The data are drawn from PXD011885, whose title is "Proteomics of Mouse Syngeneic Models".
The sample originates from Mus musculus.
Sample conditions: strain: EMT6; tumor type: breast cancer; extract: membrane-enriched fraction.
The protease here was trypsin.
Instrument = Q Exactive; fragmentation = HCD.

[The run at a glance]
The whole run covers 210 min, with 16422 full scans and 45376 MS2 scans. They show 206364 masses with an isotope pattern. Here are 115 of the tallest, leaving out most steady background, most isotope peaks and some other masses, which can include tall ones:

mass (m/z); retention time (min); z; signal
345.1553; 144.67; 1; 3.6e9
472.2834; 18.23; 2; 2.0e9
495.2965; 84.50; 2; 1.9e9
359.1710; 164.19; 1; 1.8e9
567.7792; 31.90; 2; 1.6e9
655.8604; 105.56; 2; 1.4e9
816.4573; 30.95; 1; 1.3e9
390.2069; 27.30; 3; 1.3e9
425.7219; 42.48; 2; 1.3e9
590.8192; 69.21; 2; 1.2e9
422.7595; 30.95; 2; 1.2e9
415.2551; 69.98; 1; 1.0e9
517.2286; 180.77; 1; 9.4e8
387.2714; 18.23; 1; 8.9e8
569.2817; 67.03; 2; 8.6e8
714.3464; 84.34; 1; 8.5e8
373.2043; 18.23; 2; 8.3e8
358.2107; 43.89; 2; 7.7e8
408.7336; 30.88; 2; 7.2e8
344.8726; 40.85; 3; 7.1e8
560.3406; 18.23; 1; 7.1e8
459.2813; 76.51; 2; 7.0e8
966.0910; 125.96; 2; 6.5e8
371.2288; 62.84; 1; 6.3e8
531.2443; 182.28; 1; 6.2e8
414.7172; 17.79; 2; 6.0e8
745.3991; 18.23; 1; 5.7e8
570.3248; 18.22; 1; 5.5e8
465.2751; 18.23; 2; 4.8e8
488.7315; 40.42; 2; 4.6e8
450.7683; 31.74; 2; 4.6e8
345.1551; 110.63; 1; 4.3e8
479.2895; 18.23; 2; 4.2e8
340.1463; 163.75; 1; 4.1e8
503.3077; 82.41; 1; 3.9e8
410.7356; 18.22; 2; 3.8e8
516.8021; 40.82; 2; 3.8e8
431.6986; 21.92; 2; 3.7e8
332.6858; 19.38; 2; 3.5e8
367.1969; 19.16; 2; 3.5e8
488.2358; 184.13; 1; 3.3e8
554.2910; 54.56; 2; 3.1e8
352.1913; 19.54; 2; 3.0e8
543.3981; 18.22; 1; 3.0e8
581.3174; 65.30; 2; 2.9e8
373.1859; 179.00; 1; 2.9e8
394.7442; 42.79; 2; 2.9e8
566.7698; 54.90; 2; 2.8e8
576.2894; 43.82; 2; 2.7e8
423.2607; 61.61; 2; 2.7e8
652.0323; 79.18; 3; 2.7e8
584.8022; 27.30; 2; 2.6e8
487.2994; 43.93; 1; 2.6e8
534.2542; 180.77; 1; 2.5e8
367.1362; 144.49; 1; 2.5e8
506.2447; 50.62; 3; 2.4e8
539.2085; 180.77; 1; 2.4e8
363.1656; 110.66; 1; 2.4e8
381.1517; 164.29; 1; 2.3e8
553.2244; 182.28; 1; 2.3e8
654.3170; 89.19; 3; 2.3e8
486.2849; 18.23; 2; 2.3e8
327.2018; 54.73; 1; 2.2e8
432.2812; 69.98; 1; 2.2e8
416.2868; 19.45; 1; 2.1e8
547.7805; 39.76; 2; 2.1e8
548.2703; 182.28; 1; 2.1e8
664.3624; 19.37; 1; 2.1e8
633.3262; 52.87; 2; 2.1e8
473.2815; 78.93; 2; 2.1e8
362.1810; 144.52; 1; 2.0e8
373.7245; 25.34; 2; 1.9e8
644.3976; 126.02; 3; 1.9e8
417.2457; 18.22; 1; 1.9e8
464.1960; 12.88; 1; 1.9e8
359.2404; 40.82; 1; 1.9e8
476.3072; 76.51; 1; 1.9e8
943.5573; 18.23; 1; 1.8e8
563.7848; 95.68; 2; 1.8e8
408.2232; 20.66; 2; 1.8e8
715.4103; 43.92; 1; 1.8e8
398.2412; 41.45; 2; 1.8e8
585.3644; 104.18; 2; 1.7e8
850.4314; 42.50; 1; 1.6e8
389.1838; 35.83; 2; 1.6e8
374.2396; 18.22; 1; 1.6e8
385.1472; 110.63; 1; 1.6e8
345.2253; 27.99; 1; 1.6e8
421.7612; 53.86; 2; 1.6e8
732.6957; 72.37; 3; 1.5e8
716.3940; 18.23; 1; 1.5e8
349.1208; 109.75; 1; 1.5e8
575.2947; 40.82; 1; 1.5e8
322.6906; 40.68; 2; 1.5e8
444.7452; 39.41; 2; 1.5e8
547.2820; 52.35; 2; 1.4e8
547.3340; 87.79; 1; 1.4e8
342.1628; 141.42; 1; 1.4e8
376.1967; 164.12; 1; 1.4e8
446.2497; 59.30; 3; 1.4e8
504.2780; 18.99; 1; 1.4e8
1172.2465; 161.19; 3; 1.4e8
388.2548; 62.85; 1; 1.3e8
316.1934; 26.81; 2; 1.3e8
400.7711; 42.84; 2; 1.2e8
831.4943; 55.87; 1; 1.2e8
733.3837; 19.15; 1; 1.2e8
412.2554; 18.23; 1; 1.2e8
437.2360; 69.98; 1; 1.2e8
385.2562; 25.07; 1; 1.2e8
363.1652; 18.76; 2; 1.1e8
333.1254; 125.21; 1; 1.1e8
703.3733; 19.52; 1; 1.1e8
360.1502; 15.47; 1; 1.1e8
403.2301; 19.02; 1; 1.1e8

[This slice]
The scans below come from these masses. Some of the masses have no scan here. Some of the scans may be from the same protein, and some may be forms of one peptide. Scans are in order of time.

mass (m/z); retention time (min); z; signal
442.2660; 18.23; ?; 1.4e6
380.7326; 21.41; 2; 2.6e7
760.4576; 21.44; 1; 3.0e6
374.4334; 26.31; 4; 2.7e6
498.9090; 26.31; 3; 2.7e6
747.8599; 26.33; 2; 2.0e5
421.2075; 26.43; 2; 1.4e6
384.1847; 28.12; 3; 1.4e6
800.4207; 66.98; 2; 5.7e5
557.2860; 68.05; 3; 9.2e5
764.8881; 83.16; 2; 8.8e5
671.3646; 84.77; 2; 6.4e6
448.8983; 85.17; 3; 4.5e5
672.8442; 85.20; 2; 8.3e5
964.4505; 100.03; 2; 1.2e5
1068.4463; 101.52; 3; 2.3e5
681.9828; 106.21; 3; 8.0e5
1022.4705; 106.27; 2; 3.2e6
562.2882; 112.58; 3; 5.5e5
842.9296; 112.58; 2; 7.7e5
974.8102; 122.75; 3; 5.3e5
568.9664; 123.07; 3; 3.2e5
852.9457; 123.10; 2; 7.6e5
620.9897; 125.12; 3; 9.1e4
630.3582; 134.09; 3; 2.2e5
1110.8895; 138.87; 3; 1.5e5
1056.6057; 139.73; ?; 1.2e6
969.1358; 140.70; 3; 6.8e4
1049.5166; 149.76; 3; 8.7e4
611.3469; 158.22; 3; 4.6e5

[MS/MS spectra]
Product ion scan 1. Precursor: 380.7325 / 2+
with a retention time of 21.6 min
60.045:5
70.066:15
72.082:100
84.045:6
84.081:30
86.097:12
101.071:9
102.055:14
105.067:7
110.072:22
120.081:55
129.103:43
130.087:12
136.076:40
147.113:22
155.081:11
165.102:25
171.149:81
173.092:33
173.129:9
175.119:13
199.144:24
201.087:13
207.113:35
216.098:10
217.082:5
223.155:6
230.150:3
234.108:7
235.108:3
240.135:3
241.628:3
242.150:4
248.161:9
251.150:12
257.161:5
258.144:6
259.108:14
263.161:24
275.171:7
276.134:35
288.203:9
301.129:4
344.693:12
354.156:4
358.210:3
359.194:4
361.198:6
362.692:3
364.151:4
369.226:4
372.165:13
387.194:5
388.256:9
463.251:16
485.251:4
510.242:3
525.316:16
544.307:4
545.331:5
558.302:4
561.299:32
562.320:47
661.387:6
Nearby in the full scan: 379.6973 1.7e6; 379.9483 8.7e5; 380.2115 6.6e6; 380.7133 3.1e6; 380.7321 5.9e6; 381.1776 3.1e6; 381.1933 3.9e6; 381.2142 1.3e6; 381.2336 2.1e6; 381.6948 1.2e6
Fragment matches: 60.045 imm. S | 72.082 imm. V | 84.045 imm. Q-17 | 84.081 imm. K-17 | 101.071 imm. Q | 129.103 y1-18 | 130.087 y1-17 | 147.113 y1 | 171.149 a2 | 199.144 b2 | 230.150 y2-18 | 248.161 y2 | 358.210 y3-18 | 359.194 y3-17 | 463.251 y4 | 544.307 y5-18 | 562.320 y5 | 661.387 y6
ID: VVVSQTK
Confidence: 0.85

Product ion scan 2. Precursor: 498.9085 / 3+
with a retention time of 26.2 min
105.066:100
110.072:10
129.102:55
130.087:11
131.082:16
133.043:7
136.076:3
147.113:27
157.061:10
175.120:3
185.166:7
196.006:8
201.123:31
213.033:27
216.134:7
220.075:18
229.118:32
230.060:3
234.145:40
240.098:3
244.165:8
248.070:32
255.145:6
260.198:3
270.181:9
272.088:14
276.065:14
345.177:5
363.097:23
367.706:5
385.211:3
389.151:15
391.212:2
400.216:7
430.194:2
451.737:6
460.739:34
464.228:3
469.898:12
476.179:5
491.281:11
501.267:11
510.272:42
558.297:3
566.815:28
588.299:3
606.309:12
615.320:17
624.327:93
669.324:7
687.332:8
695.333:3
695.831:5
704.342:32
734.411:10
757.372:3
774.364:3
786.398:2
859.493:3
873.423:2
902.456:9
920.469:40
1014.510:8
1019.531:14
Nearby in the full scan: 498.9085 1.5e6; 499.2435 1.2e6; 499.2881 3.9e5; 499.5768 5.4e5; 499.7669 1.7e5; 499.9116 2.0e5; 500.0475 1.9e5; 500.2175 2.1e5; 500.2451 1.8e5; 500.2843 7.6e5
Fragment matches: 129.102 y1-18 | 130.087 y1-17 | 133.043 imm. C(cam) | 147.113 y1 | 201.123 DL-28 internal | 216.134 y2-18 | 220.075 a2 | 229.118 DL internal | 230.060 b2-18 | 234.145 y2 | 248.070 b2 | 270.181 LVG internal | 276.065 C[Carbamidomethyl]D internal | 345.177 y3-18 | 363.097 b3 | 367.706 y6^2+ | 385.211 DLVG internal | 389.151 C[Carbamidomethyl]DL internal | 430.194 GEKD internal | 451.737 y8-18^2+ | 460.739 y8^2+ | 469.898 y12^3+ | 476.179 b4 | 491.281 y4 | 501.267 y9-18^2+ | 510.272 y9^2+ | 558.297 y10-17^2+ | 566.815 y10^2+ | 588.299 y5-18 | 606.309 y5 | 615.320 y11-18^2+ | 624.327 y11^2+ | 695.333 y12-18^2+ | 695.831 y12-17^2+ | 704.342 y12^2+ | 734.411 y6 | 902.456 y8-18 | 920.469 y8 | 1019.531 y9
ID: SC[Carbamidomethyl]DLVGEKDKESK
Confidence: 0.99

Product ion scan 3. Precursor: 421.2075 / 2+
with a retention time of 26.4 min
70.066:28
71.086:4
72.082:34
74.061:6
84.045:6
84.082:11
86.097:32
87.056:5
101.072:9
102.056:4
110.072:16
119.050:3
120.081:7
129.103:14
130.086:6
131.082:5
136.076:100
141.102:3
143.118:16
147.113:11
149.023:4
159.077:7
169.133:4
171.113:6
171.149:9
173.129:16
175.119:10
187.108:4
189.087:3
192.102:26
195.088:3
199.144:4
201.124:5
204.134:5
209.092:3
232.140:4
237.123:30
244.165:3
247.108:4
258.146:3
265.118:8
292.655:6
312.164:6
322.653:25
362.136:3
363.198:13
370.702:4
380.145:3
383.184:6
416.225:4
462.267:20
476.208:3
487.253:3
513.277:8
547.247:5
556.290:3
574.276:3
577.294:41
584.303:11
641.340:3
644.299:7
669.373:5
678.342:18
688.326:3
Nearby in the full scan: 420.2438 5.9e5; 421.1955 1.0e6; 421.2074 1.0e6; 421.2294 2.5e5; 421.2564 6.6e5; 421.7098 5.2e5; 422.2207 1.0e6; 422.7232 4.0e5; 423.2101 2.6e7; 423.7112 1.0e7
Fragment matches: 72.082 imm. V | 74.061 imm. T | 136.076 imm. Y | 175.119 y1 | 187.108 VS internal | 189.087 ST internal | 237.123 a2 | 247.108 b2-18 | 265.118 b2 | 362.136 b3-18 | 363.198 y3 | 380.145 b3 | 462.267 y4 | 577.294 y5 | 678.342 y6
ID: YTDVSTR
Confidence: 0.99

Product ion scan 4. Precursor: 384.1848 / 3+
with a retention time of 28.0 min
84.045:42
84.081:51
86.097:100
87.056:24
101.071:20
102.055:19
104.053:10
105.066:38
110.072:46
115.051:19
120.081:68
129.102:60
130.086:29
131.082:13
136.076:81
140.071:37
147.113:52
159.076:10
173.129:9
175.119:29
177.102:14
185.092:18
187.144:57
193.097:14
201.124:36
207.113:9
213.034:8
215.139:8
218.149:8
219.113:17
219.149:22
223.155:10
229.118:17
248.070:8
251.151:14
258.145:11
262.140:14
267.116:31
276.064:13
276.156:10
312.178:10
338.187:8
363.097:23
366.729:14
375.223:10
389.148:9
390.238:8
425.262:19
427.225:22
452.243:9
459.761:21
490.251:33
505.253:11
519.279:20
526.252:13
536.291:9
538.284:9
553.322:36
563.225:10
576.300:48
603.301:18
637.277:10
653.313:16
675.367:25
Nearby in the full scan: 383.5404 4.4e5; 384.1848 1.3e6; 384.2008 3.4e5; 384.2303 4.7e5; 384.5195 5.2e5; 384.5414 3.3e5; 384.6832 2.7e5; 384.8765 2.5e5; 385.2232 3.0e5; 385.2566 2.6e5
Against scan 2, the neutral mass is about 344.17 Da lighter. Recurring here: scan 2's b2, b3 and y1. Shifted by that mass, divided by the ion's charge: that scan's y5 to 262.140 (y2 here), y6 to 390.238 (y3 here), y8 to 576.300 (y5 here), y9 to 675.367 (y6 here), y9^2+ to 338.187 (y6^2+ here).
Fragment matches: 84.045 imm. E-18 | 84.081 imm. K-17 | 86.097 imm. L/I | 102.055 imm. E | 129.102 y1-18 | 130.086 y1-17 | 147.113 y1 | 248.070 b2 | 262.140 y2 | 338.187 y6^2+ | 363.097 b3 | 389.148 C[Carbamidomethyl]DL internal | 390.238 y3 | 452.243 y8^2+ | 519.279 y4 | 576.300 y5 | 675.367 y6
ID: SC[Carbamidomethyl]DLVGEKDK
Confidence: 0.99

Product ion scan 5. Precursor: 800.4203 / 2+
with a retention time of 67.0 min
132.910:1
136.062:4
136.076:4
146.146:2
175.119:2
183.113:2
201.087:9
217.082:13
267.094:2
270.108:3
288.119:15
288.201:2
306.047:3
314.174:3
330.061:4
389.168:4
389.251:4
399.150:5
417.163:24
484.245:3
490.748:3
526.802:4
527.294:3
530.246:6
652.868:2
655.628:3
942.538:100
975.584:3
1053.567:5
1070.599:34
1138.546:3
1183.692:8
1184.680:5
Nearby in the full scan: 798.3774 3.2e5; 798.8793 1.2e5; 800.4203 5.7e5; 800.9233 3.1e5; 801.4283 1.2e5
Fragment matches: 175.119 y1 | 201.087 EA internal | 217.082 b2 | 270.108 b3-18 | 288.119 b3 | 288.201 y2 | 314.174 AEI internal | 389.168 a4 | 389.251 y3 | 399.150 b4-18 | 417.163 b4 | 526.802 y9-18^2+ | 527.294 y9-17^2+ | 530.246 b5 | 942.538 y8 | 1053.567 y9-17 | 1070.599 y9 | 1183.692 y10
ID: SEAEIQPQTQVTLR
Confidence: 0.99

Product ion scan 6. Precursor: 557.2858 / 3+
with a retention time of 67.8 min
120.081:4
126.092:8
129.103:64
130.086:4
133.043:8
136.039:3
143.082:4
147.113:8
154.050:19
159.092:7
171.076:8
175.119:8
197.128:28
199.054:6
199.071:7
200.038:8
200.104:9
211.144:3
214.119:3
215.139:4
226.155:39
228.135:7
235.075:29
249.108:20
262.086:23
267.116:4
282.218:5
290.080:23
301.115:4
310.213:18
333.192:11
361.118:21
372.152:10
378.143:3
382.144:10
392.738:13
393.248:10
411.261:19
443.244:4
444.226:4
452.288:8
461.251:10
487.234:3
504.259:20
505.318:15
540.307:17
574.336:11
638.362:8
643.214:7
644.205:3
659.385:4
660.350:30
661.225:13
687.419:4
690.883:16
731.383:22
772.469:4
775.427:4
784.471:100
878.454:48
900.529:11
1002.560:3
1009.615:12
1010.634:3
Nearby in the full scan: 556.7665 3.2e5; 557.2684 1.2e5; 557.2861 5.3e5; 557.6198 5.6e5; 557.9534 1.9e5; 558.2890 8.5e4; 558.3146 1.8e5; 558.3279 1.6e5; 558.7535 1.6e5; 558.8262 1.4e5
Fragment matches: 129.103 y1-18 | 130.086 y1-17 | 133.043 a1 | 147.113 y1 | 159.092 imm. W | 262.086 a2 | 290.080 b2 | 301.115 QGD internal | 333.192 y2 | 361.118 b3 | 372.152 AQGD internal | 392.738 y6^2+ | 444.226 y3-17 | 452.288 PLIQ internal | 461.251 y3 | 505.318 y8^2+ | 574.336 y4 | 638.362 PLIQW internal | 643.214 b6-18 | 644.205 b6-17 | 661.225 b6 | 687.419 y5 | 690.883 y12^2+ | 784.471 y6 | 1009.615 y8
ID: C[Carbamidomethyl]EAQGDPKPLIQWK
Confidence: 0.99
Probable co-eluting peptide: SM[Oxidation]FAGVPTMR, charge 2, m/z 556.77; its peaks: 175.119 y1 | 235.075 b2 | 382.144 b3 | 504.259 y4 | 660.350 y6 | 731.383 y7 | 878.454 y8

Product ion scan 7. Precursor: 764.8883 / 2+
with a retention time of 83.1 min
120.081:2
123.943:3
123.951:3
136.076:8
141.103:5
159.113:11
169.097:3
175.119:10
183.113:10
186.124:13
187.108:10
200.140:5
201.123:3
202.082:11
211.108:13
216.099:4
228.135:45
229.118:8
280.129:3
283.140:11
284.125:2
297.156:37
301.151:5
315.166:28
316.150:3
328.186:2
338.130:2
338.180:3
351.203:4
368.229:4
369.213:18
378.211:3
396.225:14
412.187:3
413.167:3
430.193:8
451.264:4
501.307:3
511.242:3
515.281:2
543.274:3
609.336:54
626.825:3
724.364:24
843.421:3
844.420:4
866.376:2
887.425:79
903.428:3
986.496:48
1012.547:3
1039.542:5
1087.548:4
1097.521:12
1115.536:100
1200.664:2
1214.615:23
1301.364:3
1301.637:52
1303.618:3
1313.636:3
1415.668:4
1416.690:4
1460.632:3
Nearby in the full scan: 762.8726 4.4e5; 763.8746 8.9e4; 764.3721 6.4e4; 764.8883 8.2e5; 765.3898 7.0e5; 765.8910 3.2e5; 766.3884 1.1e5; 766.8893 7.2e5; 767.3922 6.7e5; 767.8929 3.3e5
Fragment matches: 136.076 imm. Y | 159.113 SV-28 internal | 169.097 SV-18 internal | 175.119 y1 | 187.108 SV internal | 200.140 a2 | 201.123 VE-28 internal | 202.082 NS internal | 211.108 b2-17 | 228.135 b2 | 229.118 VE internal | 283.140 NSV-18 internal | 297.156 b3-18 | 301.151 NSV internal | 315.166 b3 | 316.150 SVE internal | 328.186 VEV internal | 338.180 y2 | 396.225 b4-18 | 430.193 NSVE internal | 451.264 y3 | 515.281 a5 | 543.274 b5 | 609.336 y5 | 724.364 y6 | 887.425 y7 | 986.496 y8 | 1097.521 y9-18 | 1115.536 y9 | 1214.615 y10 | 1301.637 y11 | 1415.668 y12
ID: INSVEVYDGTLYR
Confidence: 0.99

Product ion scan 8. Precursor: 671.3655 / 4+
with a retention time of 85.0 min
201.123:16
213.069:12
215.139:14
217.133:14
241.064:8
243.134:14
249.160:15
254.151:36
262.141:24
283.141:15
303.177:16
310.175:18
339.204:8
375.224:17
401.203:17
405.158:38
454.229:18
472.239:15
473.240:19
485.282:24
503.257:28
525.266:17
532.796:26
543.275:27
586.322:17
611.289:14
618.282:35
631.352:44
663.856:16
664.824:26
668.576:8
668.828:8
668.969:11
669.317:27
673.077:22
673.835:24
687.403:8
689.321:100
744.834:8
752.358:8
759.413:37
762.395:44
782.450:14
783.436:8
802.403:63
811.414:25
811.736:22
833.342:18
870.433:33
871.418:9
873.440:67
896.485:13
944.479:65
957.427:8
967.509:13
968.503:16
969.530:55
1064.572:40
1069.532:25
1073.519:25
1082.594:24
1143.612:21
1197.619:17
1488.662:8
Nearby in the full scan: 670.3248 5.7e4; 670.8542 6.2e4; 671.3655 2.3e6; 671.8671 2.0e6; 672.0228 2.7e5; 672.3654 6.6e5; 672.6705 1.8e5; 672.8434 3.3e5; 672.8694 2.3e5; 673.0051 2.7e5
Fragment matches: 303.177 y2 | 401.203 ASLE internal | 503.257 y4 | 618.282 y5 | 689.321 y6 | 802.403 y7 | 873.440 y8 | 896.485 b17-17^2+ | 944.479 y9 | 1073.519 y10
ID: LQAEIEALKGQRASLEAAIADAEQR picked at isotope +1
Confidence: 0.75
Other candidates: LQ[Deamidated]AEIEALKGQRASLEAAIADAEQR, probability 0.15
Either deamidation, or the instrument picked a heavier isotope.

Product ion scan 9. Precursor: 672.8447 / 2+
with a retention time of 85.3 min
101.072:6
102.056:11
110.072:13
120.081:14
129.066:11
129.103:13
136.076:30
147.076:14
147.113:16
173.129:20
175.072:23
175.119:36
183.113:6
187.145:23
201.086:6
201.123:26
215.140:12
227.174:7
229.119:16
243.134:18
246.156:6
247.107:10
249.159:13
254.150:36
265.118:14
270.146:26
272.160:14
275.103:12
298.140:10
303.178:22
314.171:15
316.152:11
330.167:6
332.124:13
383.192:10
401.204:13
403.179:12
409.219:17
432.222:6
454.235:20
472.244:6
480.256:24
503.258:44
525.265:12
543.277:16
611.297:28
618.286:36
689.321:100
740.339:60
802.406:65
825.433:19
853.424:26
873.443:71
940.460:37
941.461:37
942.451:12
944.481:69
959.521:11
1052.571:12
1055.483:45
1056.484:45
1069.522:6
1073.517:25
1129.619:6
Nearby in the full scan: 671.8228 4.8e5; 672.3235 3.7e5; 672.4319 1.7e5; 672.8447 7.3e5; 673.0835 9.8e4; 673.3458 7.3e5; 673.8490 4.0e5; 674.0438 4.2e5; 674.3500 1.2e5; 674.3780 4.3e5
Fragment matches: 101.072 imm. Q | 102.056 imm. E | 173.129 SL-28 internal | 175.119 y1 | 183.113 SL-18 internal | 201.086 EA internal | 201.123 SL internal | 215.140 LE-28 internal | 243.134 LE internal | 254.150 b3-18 | 272.160 b3 | 303.178 y2 | 314.171 LEA internal | 330.167 SLE internal | 383.192 b4-18 | 401.204 b4 | 432.222 y3 | 454.235 b5-18 | 472.244 b5 | 503.258 y4 | 525.265 b6-18 | 543.277 b6 | 618.286 y5 | 689.321 y6 | 802.406 y7 | 873.443 y8 | 944.481 y9 | 1073.517 y10
ID: ASLEAAIADAEQR
Confidence: 0.99
Probable co-eluting peptide: SSLDSIEMAYAR, charge 2, m/z 671.82; its peaks: 175.072 b2 | 246.156 y2 | 403.179 b4 | 409.219 y3 | 480.256 y4 | 611.297 y5 | 740.339 y6 | 853.424 y7 | 940.460 y8 | 1055.483 y9

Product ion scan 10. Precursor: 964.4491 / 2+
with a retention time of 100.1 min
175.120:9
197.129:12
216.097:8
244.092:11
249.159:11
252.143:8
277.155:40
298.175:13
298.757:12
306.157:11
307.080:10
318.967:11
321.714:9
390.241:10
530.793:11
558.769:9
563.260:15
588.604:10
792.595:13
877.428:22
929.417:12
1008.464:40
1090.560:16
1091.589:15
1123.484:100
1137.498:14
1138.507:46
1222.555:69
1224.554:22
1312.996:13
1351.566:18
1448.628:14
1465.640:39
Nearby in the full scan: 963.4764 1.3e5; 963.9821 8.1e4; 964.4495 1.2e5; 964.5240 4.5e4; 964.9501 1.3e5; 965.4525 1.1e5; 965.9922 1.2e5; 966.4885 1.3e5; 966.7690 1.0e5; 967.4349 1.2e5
Fragment matches: 175.120 y1 | 197.129 b2-18 | 216.097 NE-28 internal | 244.092 NE internal | 298.175 b3-18 | 306.157 y2 | 563.260 y4 | 877.428 y7 | 1008.464 y8 | 1123.484 y9 | 1138.507 b10 | 1222.555 y10 | 1448.628 y12-17 | 1465.640 y12
ID: LTTFNEVDMSNIQEMR
Confidence: 0.99

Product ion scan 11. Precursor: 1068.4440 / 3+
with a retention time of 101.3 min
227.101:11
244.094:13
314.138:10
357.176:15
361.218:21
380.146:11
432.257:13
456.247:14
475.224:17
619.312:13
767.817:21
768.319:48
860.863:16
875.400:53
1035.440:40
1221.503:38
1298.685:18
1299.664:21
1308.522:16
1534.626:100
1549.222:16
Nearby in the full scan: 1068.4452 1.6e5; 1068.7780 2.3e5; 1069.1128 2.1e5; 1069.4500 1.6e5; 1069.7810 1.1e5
Fragment matches: 227.101 PE internal | 244.094 b2 | 314.138 PES internal | 357.176 b3 | 361.218 y3 | 432.257 y4 | 456.247 b4 | 619.312 b5 | 767.817 y14^2+ | 860.863 y15^2+ | 875.400 y8 | 1035.440 y9 | 1221.503 y11 | 1308.522 y12 | 1534.626 y14
ID: QDIVYSVTC[Carbamidomethyl]EQC[Carbamidomethyl]WPESGEC[Carbamidomethyl]GPC[Carbamidomethyl]EASVR
Confidence: 0.90

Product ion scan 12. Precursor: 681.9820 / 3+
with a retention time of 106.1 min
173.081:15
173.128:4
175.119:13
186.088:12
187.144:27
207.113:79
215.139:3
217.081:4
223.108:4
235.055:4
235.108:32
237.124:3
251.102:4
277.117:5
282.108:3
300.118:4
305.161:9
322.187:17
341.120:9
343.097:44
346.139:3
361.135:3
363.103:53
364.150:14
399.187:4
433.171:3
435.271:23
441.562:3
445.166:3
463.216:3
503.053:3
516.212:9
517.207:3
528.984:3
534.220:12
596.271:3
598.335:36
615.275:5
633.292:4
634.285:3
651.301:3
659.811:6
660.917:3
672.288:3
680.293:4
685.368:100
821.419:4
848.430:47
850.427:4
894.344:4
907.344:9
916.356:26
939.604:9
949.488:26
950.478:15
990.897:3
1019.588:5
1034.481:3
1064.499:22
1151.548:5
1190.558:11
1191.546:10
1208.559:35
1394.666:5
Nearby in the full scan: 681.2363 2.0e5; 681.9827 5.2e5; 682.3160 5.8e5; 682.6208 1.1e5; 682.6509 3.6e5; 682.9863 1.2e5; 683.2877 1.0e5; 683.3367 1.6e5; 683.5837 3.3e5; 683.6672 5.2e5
Fragment matches: 175.119 y1 | 186.088 GQ internal | 207.113 a2 | 217.081 ES internal | 223.108 YS-28 internal | 235.108 b2 | 251.102 YS internal | 277.117 FE internal | 305.161 y2-17 | 322.187 y2 | 346.139 b3-18 | 361.135 GSDT internal | 364.150 b3 | 433.171 b4-18 | 435.271 y3 | 534.220 b5-18 | 596.271 y10-17^2+ | 598.335 y4 | 633.292 b6-18 | 651.301 b6 | 659.811 y11-18^2+ | 685.368 y5 | 848.430 y6 | 1064.499 y8 | 1190.558 y10-18 | 1208.559 y10
ID: SFESTVGQGSDTYSYIFR
Confidence: 0.99

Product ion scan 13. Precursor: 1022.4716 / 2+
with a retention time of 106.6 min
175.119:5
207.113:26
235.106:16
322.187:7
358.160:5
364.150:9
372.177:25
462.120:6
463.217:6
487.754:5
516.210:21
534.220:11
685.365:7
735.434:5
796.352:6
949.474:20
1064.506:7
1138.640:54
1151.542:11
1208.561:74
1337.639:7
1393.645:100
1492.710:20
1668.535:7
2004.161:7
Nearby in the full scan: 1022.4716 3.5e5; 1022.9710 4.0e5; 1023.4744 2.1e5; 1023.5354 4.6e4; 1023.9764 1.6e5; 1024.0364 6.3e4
Same neutral mass as scan 12, at another charge and at about the same time. The peaks in common include scan 12's b2, b3, y1, y2, y5, y8 and y10.
Fragment matches: 175.119 y1 | 207.113 a2 | 235.106 b2 | 322.187 y2 | 364.150 b3 | 534.220 b5-18 | 685.365 y5 | 949.474 y7 | 1064.506 y8 | 1151.542 y9 | 1208.561 y10 | 1393.645 y12 | 1492.710 y13
ID: SFESTVGQGSDTYSYIFR
Confidence: 0.99

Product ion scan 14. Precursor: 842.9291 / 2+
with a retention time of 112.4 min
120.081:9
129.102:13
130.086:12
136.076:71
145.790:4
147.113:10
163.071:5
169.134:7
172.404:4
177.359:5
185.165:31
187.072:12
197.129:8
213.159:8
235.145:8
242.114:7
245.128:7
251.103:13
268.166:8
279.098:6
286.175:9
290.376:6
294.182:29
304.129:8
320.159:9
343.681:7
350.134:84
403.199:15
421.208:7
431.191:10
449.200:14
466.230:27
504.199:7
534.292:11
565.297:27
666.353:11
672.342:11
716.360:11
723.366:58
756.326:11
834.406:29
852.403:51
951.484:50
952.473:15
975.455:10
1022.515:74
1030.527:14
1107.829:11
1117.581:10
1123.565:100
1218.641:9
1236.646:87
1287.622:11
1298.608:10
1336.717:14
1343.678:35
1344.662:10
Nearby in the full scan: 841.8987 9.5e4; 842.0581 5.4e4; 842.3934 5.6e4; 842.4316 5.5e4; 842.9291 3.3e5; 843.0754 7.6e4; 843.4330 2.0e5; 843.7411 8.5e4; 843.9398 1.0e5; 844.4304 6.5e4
Fragment matches: 120.081 imm. F | 129.102 y1-18 | 130.086 y1-17 | 136.076 imm. Y | 147.113 y1 | 185.165 VL-28 internal | 187.072 b2 | 213.159 VL internal | 268.166 LTA-18 internal | 286.175 LTA internal | 294.182 y2 | 320.159 GYV internal | 350.134 b3 | 421.208 a4 | 431.191 b4-18 | 449.200 b4 | 466.230 y4 | 565.297 y5 | 666.353 y6 | 716.360 b7-18 | 723.366 y7 | 834.406 precursor-17^2+ | 852.403 y8 | 951.484 y9 | 1022.515 y10 | 1123.565 y11 | 1218.641 y12-18 | 1236.646 y12
ID: EGYVLTAVEGTVGDFK
Confidence: 0.99

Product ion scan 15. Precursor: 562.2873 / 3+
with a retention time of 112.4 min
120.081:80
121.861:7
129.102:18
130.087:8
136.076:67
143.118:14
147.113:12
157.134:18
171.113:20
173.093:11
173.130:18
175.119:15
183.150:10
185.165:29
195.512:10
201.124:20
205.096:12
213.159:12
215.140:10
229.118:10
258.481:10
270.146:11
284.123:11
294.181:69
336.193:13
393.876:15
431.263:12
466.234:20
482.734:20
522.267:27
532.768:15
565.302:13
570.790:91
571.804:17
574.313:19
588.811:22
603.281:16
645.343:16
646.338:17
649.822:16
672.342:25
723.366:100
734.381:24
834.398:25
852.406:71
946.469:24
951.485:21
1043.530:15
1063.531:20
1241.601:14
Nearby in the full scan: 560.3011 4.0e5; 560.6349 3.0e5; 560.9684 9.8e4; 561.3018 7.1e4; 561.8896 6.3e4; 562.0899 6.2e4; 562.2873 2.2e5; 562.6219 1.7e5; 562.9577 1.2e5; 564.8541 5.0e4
The same neutral mass as scan 14, at another charge and at about the same time. The peaks in common include that scan's y1, y2, y4, y5, y7, y8 and y9.
Fragment matches: 120.081 imm. F | 129.102 y1-18 | 130.087 y1-17 | 136.076 imm. Y | 143.118 AV-28 internal | 147.113 y1 | 171.113 AV internal | 173.093 TA internal | 173.130 TV-28 internal | 185.165 VL-28 internal | 201.124 TV internal | 213.159 VL internal | 215.140 LT internal | 229.118 VE internal | 294.181 y2 | 466.234 y4 | 565.302 y5 | 723.366 y7 | 734.381 b7 | 834.398 y8-18 | 852.406 y8 | 951.485 y9
ID: EGYVLTAVEGTVGDFK
Confidence: 0.90

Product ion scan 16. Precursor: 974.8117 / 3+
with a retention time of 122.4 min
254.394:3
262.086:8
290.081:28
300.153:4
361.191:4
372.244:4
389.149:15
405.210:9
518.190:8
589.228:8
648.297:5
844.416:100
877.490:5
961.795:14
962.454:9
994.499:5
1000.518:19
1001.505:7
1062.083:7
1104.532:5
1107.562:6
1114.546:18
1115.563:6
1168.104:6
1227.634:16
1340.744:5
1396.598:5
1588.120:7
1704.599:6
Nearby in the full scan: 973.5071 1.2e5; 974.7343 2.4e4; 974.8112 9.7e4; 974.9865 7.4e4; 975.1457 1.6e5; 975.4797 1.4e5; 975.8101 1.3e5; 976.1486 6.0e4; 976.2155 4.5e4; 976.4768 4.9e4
Fragment matches: 262.086 a2 | 290.081 b2 | 300.153 VEA internal | 389.149 b3 | 405.210 y3 | 518.190 b4 | 589.228 b5 | 648.297 y5 | 844.416 y7 | 1000.518 y9 | 1114.546 y10 | 1227.634 y11
ID: C[Carbamidomethyl]EVEAPDPVHVYWLLNGVPVQDTER
Confidence: 0.90

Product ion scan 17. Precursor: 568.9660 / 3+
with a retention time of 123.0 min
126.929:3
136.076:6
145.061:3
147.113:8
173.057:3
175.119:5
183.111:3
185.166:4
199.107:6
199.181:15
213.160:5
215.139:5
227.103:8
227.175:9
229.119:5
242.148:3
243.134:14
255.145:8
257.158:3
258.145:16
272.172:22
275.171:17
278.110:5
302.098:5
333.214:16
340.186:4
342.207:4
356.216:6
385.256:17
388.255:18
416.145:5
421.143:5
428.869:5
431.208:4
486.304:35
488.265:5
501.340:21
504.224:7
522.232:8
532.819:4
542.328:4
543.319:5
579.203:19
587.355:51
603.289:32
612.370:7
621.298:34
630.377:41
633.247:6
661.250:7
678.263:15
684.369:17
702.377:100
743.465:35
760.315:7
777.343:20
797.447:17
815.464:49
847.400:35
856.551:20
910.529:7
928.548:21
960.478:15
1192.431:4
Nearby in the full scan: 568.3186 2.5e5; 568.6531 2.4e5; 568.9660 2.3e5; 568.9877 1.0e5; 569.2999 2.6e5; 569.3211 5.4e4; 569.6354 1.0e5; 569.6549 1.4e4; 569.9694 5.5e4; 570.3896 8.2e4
Fragment matches: 136.076 imm. Y | 145.061 a2 | 173.057 b2 | 175.119 y1 | 185.166 VL-28 internal | 199.181 LL-28 internal | 213.160 VL internal | 215.139 TL internal | 227.175 LL internal | 229.119 LD internal | 255.145 y2-17 | 272.172 y2 | 302.098 b3 | 385.256 y3 | 416.145 b4 | 486.304 y4 | 579.203 b5 | 587.355 y5 | 661.250 b6-17 | 684.369 y6-18 | 702.377 y6 | 760.315 b7-17 | 777.343 b7 | 797.447 y7-18 | 815.464 y7 | 910.529 y8-18 | 928.548 y8
ID: DGENYVVLLDTTLPR
Confidence: 0.99
Probable co-eluting peptide: DPAHTVPELIELLQK, charge 3, m/z 568.32; its peaks: 147.113 y1 | 275.171 y2 | 388.255 y3 | 501.340 y4 | 522.232 b5 | 621.298 b6 | 743.465 y6 | 847.400 b8 | 856.551 y7 | 960.478 b9

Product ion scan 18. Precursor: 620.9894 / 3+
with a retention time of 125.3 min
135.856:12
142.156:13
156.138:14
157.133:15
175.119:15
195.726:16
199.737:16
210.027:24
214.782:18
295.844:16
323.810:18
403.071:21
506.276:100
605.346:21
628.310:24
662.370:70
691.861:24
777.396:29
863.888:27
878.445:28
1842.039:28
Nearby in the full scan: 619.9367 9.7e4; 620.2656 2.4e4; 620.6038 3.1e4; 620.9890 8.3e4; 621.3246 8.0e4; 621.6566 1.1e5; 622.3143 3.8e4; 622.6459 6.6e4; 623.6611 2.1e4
Fragment matches: 157.133 a2 | 175.119 y1 | 506.276 y4 | 605.346 y5 | 628.310 b5 | 662.370 y6 | 777.396 y7 | 878.445 y8
ID: ALQEWILETDGVSLMR
Confidence: 0.90

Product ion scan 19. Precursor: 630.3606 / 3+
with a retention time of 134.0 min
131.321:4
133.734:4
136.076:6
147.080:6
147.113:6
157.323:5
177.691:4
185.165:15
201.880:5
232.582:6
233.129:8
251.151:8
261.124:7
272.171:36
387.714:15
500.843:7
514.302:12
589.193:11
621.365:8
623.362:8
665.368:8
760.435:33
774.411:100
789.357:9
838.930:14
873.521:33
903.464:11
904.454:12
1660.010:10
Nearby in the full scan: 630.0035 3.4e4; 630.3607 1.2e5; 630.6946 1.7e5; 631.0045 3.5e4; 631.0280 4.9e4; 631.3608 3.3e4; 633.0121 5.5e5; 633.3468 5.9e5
Fragment matches: 136.076 imm. Y | 233.129 PY-28 internal | 251.151 b2 | 261.124 PY internal | 272.171 y2 | 387.714 y6^2+ | 514.302 y4 | 760.435 b7 | 774.411 y6 | 873.521 b8 | 903.464 y7
ID: LHPGLLELLEPYLEPR
Confidence: 0.90

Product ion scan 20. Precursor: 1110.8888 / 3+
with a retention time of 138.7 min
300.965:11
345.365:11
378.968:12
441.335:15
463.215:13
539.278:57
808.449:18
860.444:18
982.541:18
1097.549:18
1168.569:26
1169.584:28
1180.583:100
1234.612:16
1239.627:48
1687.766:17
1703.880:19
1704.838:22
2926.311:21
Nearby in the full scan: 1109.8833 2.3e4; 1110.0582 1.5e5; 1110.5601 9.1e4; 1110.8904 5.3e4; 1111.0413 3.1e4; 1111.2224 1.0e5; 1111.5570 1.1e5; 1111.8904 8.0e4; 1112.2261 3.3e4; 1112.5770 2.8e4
Fragment matches: 539.278 PLQAE internal | 808.449 y8 | 1097.549 y11 | 1168.569 y12 | 1180.583 b10 | 1239.627 y13
ID: EEITTQHLEVPLQAEIMEAADSSFGSSGLLK
Confidence: 0.60

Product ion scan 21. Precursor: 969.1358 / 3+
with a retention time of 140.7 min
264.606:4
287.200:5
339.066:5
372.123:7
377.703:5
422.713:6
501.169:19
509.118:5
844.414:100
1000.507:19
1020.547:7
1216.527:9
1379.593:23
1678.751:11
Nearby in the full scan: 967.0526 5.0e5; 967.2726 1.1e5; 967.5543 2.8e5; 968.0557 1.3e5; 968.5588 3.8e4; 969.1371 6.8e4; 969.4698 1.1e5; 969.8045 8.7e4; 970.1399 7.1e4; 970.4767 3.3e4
Fragment matches: 372.123 b3 | 422.713 y7^2+ | 501.169 b4 | 844.414 y7 | 1000.507 y9 | 1216.527 b11 | 1379.593 b12 | 1678.751 b14
ID: C[Pyro-carbamidomethyl]EVEAPDPVHVYWLLNGVPVQDTER
Confidence: 0.40

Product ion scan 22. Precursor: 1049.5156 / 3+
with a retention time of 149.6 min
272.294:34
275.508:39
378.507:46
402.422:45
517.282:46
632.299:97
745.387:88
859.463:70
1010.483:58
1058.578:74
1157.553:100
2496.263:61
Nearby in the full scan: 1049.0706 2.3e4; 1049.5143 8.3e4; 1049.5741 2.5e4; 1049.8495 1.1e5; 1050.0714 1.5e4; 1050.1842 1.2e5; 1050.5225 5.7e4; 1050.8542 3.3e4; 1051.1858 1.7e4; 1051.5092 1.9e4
Fragment matches: 517.282 y4 | 632.299 y5 | 745.387 y6 | 1010.483 b8 | 1058.578 y9 | 1157.553 b9
ID: DVDKEFYLFPTVFDENESLLLDDNIR
Confidence: 0.60

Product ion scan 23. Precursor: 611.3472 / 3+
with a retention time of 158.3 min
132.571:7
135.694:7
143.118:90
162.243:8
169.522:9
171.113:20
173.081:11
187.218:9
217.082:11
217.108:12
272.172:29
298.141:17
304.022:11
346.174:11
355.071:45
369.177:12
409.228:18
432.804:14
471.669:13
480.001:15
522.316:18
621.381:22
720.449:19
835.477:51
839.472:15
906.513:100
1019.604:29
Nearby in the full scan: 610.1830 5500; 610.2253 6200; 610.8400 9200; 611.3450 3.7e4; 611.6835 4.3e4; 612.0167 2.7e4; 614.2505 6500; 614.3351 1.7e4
Fragment matches: 143.118 a2 | 171.113 b2 | 217.082 DT internal | 272.172 y2 | 369.177 b4-18 | 409.228 y3 | 522.316 y4 | 621.381 y5 | 720.449 y6 | 835.477 y7 | 906.513 y8 | 1019.604 y9
ID: GLDTVVDLLADVVLHPR
Confidence: 0.99

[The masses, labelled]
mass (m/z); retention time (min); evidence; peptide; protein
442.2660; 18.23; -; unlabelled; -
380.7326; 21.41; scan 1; VVVSQTK; Ncl
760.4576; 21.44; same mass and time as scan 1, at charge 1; VVVSQTK; Ncl
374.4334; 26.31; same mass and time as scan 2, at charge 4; SC[Carbamidomethyl]DLVGEKDKESK; M6pr
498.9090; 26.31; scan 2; SC[Carbamidomethyl]DLVGEKDKESK; M6pr
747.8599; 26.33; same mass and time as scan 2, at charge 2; SC[Carbamidomethyl]DLVGEKDKESK; M6pr
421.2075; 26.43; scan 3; YTDVSTR; Tmx2
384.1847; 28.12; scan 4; SC[Carbamidomethyl]DLVGEKDK; M6pr
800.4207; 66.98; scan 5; SEAEIQPQTQVTLR; Ptk7
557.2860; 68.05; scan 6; C[Carbamidomethyl]EAQGDPKPLIQWK; Ptk7
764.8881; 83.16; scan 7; INSVEVYDGTLYR; Ptk7
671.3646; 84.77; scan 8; LQAEIEALKGQRASLEAAIADAEQR picked at isotope +1 (uncertain); Krt8 (or a close relative)
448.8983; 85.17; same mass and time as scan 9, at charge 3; ASLEAAIADAEQR; Krt8 (or a close relative)
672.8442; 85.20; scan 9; ASLEAAIADAEQR; Krt8 (or a close relative)
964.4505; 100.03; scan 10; LTTFNEVDMSNIQEMR; Dlst
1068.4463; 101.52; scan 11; QDIVYSVTC[Carbamidomethyl]EQC[Carbamidomethyl]WPESGEC[Carbamidomethyl]GPC[Carbamidomethyl]EASVR; Epha2
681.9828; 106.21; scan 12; SFESTVGQGSDTYSYIFR; M6pr
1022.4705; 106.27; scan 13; SFESTVGQGSDTYSYIFR; M6pr
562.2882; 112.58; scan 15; EGYVLTAVEGTVGDFK; Nomo1
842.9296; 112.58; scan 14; EGYVLTAVEGTVGDFK; Nomo1
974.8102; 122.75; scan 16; C[Carbamidomethyl]EVEAPDPVHVYWLLNGVPVQDTER; Ptk7
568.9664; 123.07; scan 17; DGENYVVLLDTTLPR; Nomo1
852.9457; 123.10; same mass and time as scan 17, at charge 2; DGENYVVLLDTTLPR; Nomo1
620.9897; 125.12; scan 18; ALQEWILETDGVSLMR; Polr2a
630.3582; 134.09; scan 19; LHPGLLELLEPYLEPR; Tor3a
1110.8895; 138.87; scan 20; EEITTQHLEVPLQAEIMEAADSSFGSSGLLK (uncertain); Tor3a, if the peptide is right
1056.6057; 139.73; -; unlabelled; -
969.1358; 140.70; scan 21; C[Pyro-carbamidomethyl]EVEAPDPVHVYWLLNGVPVQDTER (only a guess); Ptk7, if the peptide is right
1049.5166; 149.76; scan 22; DVDKEFYLFPTVFDENESLLLDDNIR (uncertain); Cp, if the peptide is right
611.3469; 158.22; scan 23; GLDTVVDLLADVVLHPR; Pmpca

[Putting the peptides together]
- Scans 2, 4, 12 and 13: 3 peptides of Cation-dependent mannose-6-phosphate receptor (M6pr, P24668). These scans cover residues 32-44 and 60-77 of its 278 residues.
- Scans 5, 6, 7 and 16: 4 peptides of Inactive tyrosine-protein kinase 7 (Ptk7, Q8BKG3). These scans cover residues 45-69, 128-141, 460-472 and 605-618 of its 1062 residues. Scan 21 may belong here too.
- Scans 8 and 9: 2 peptides of Keratin, type II cytoskeletal 8 (Krt8, P11679). These scans cover residues 323-347 of its 490 residues.
- Scans 14, 15 and 17: 2 peptides of BOS complex subunit NOMO1 (Nomo1, Q6GQT9). These scans cover residues 848-863 and 1098-1112 of its 1214 residues.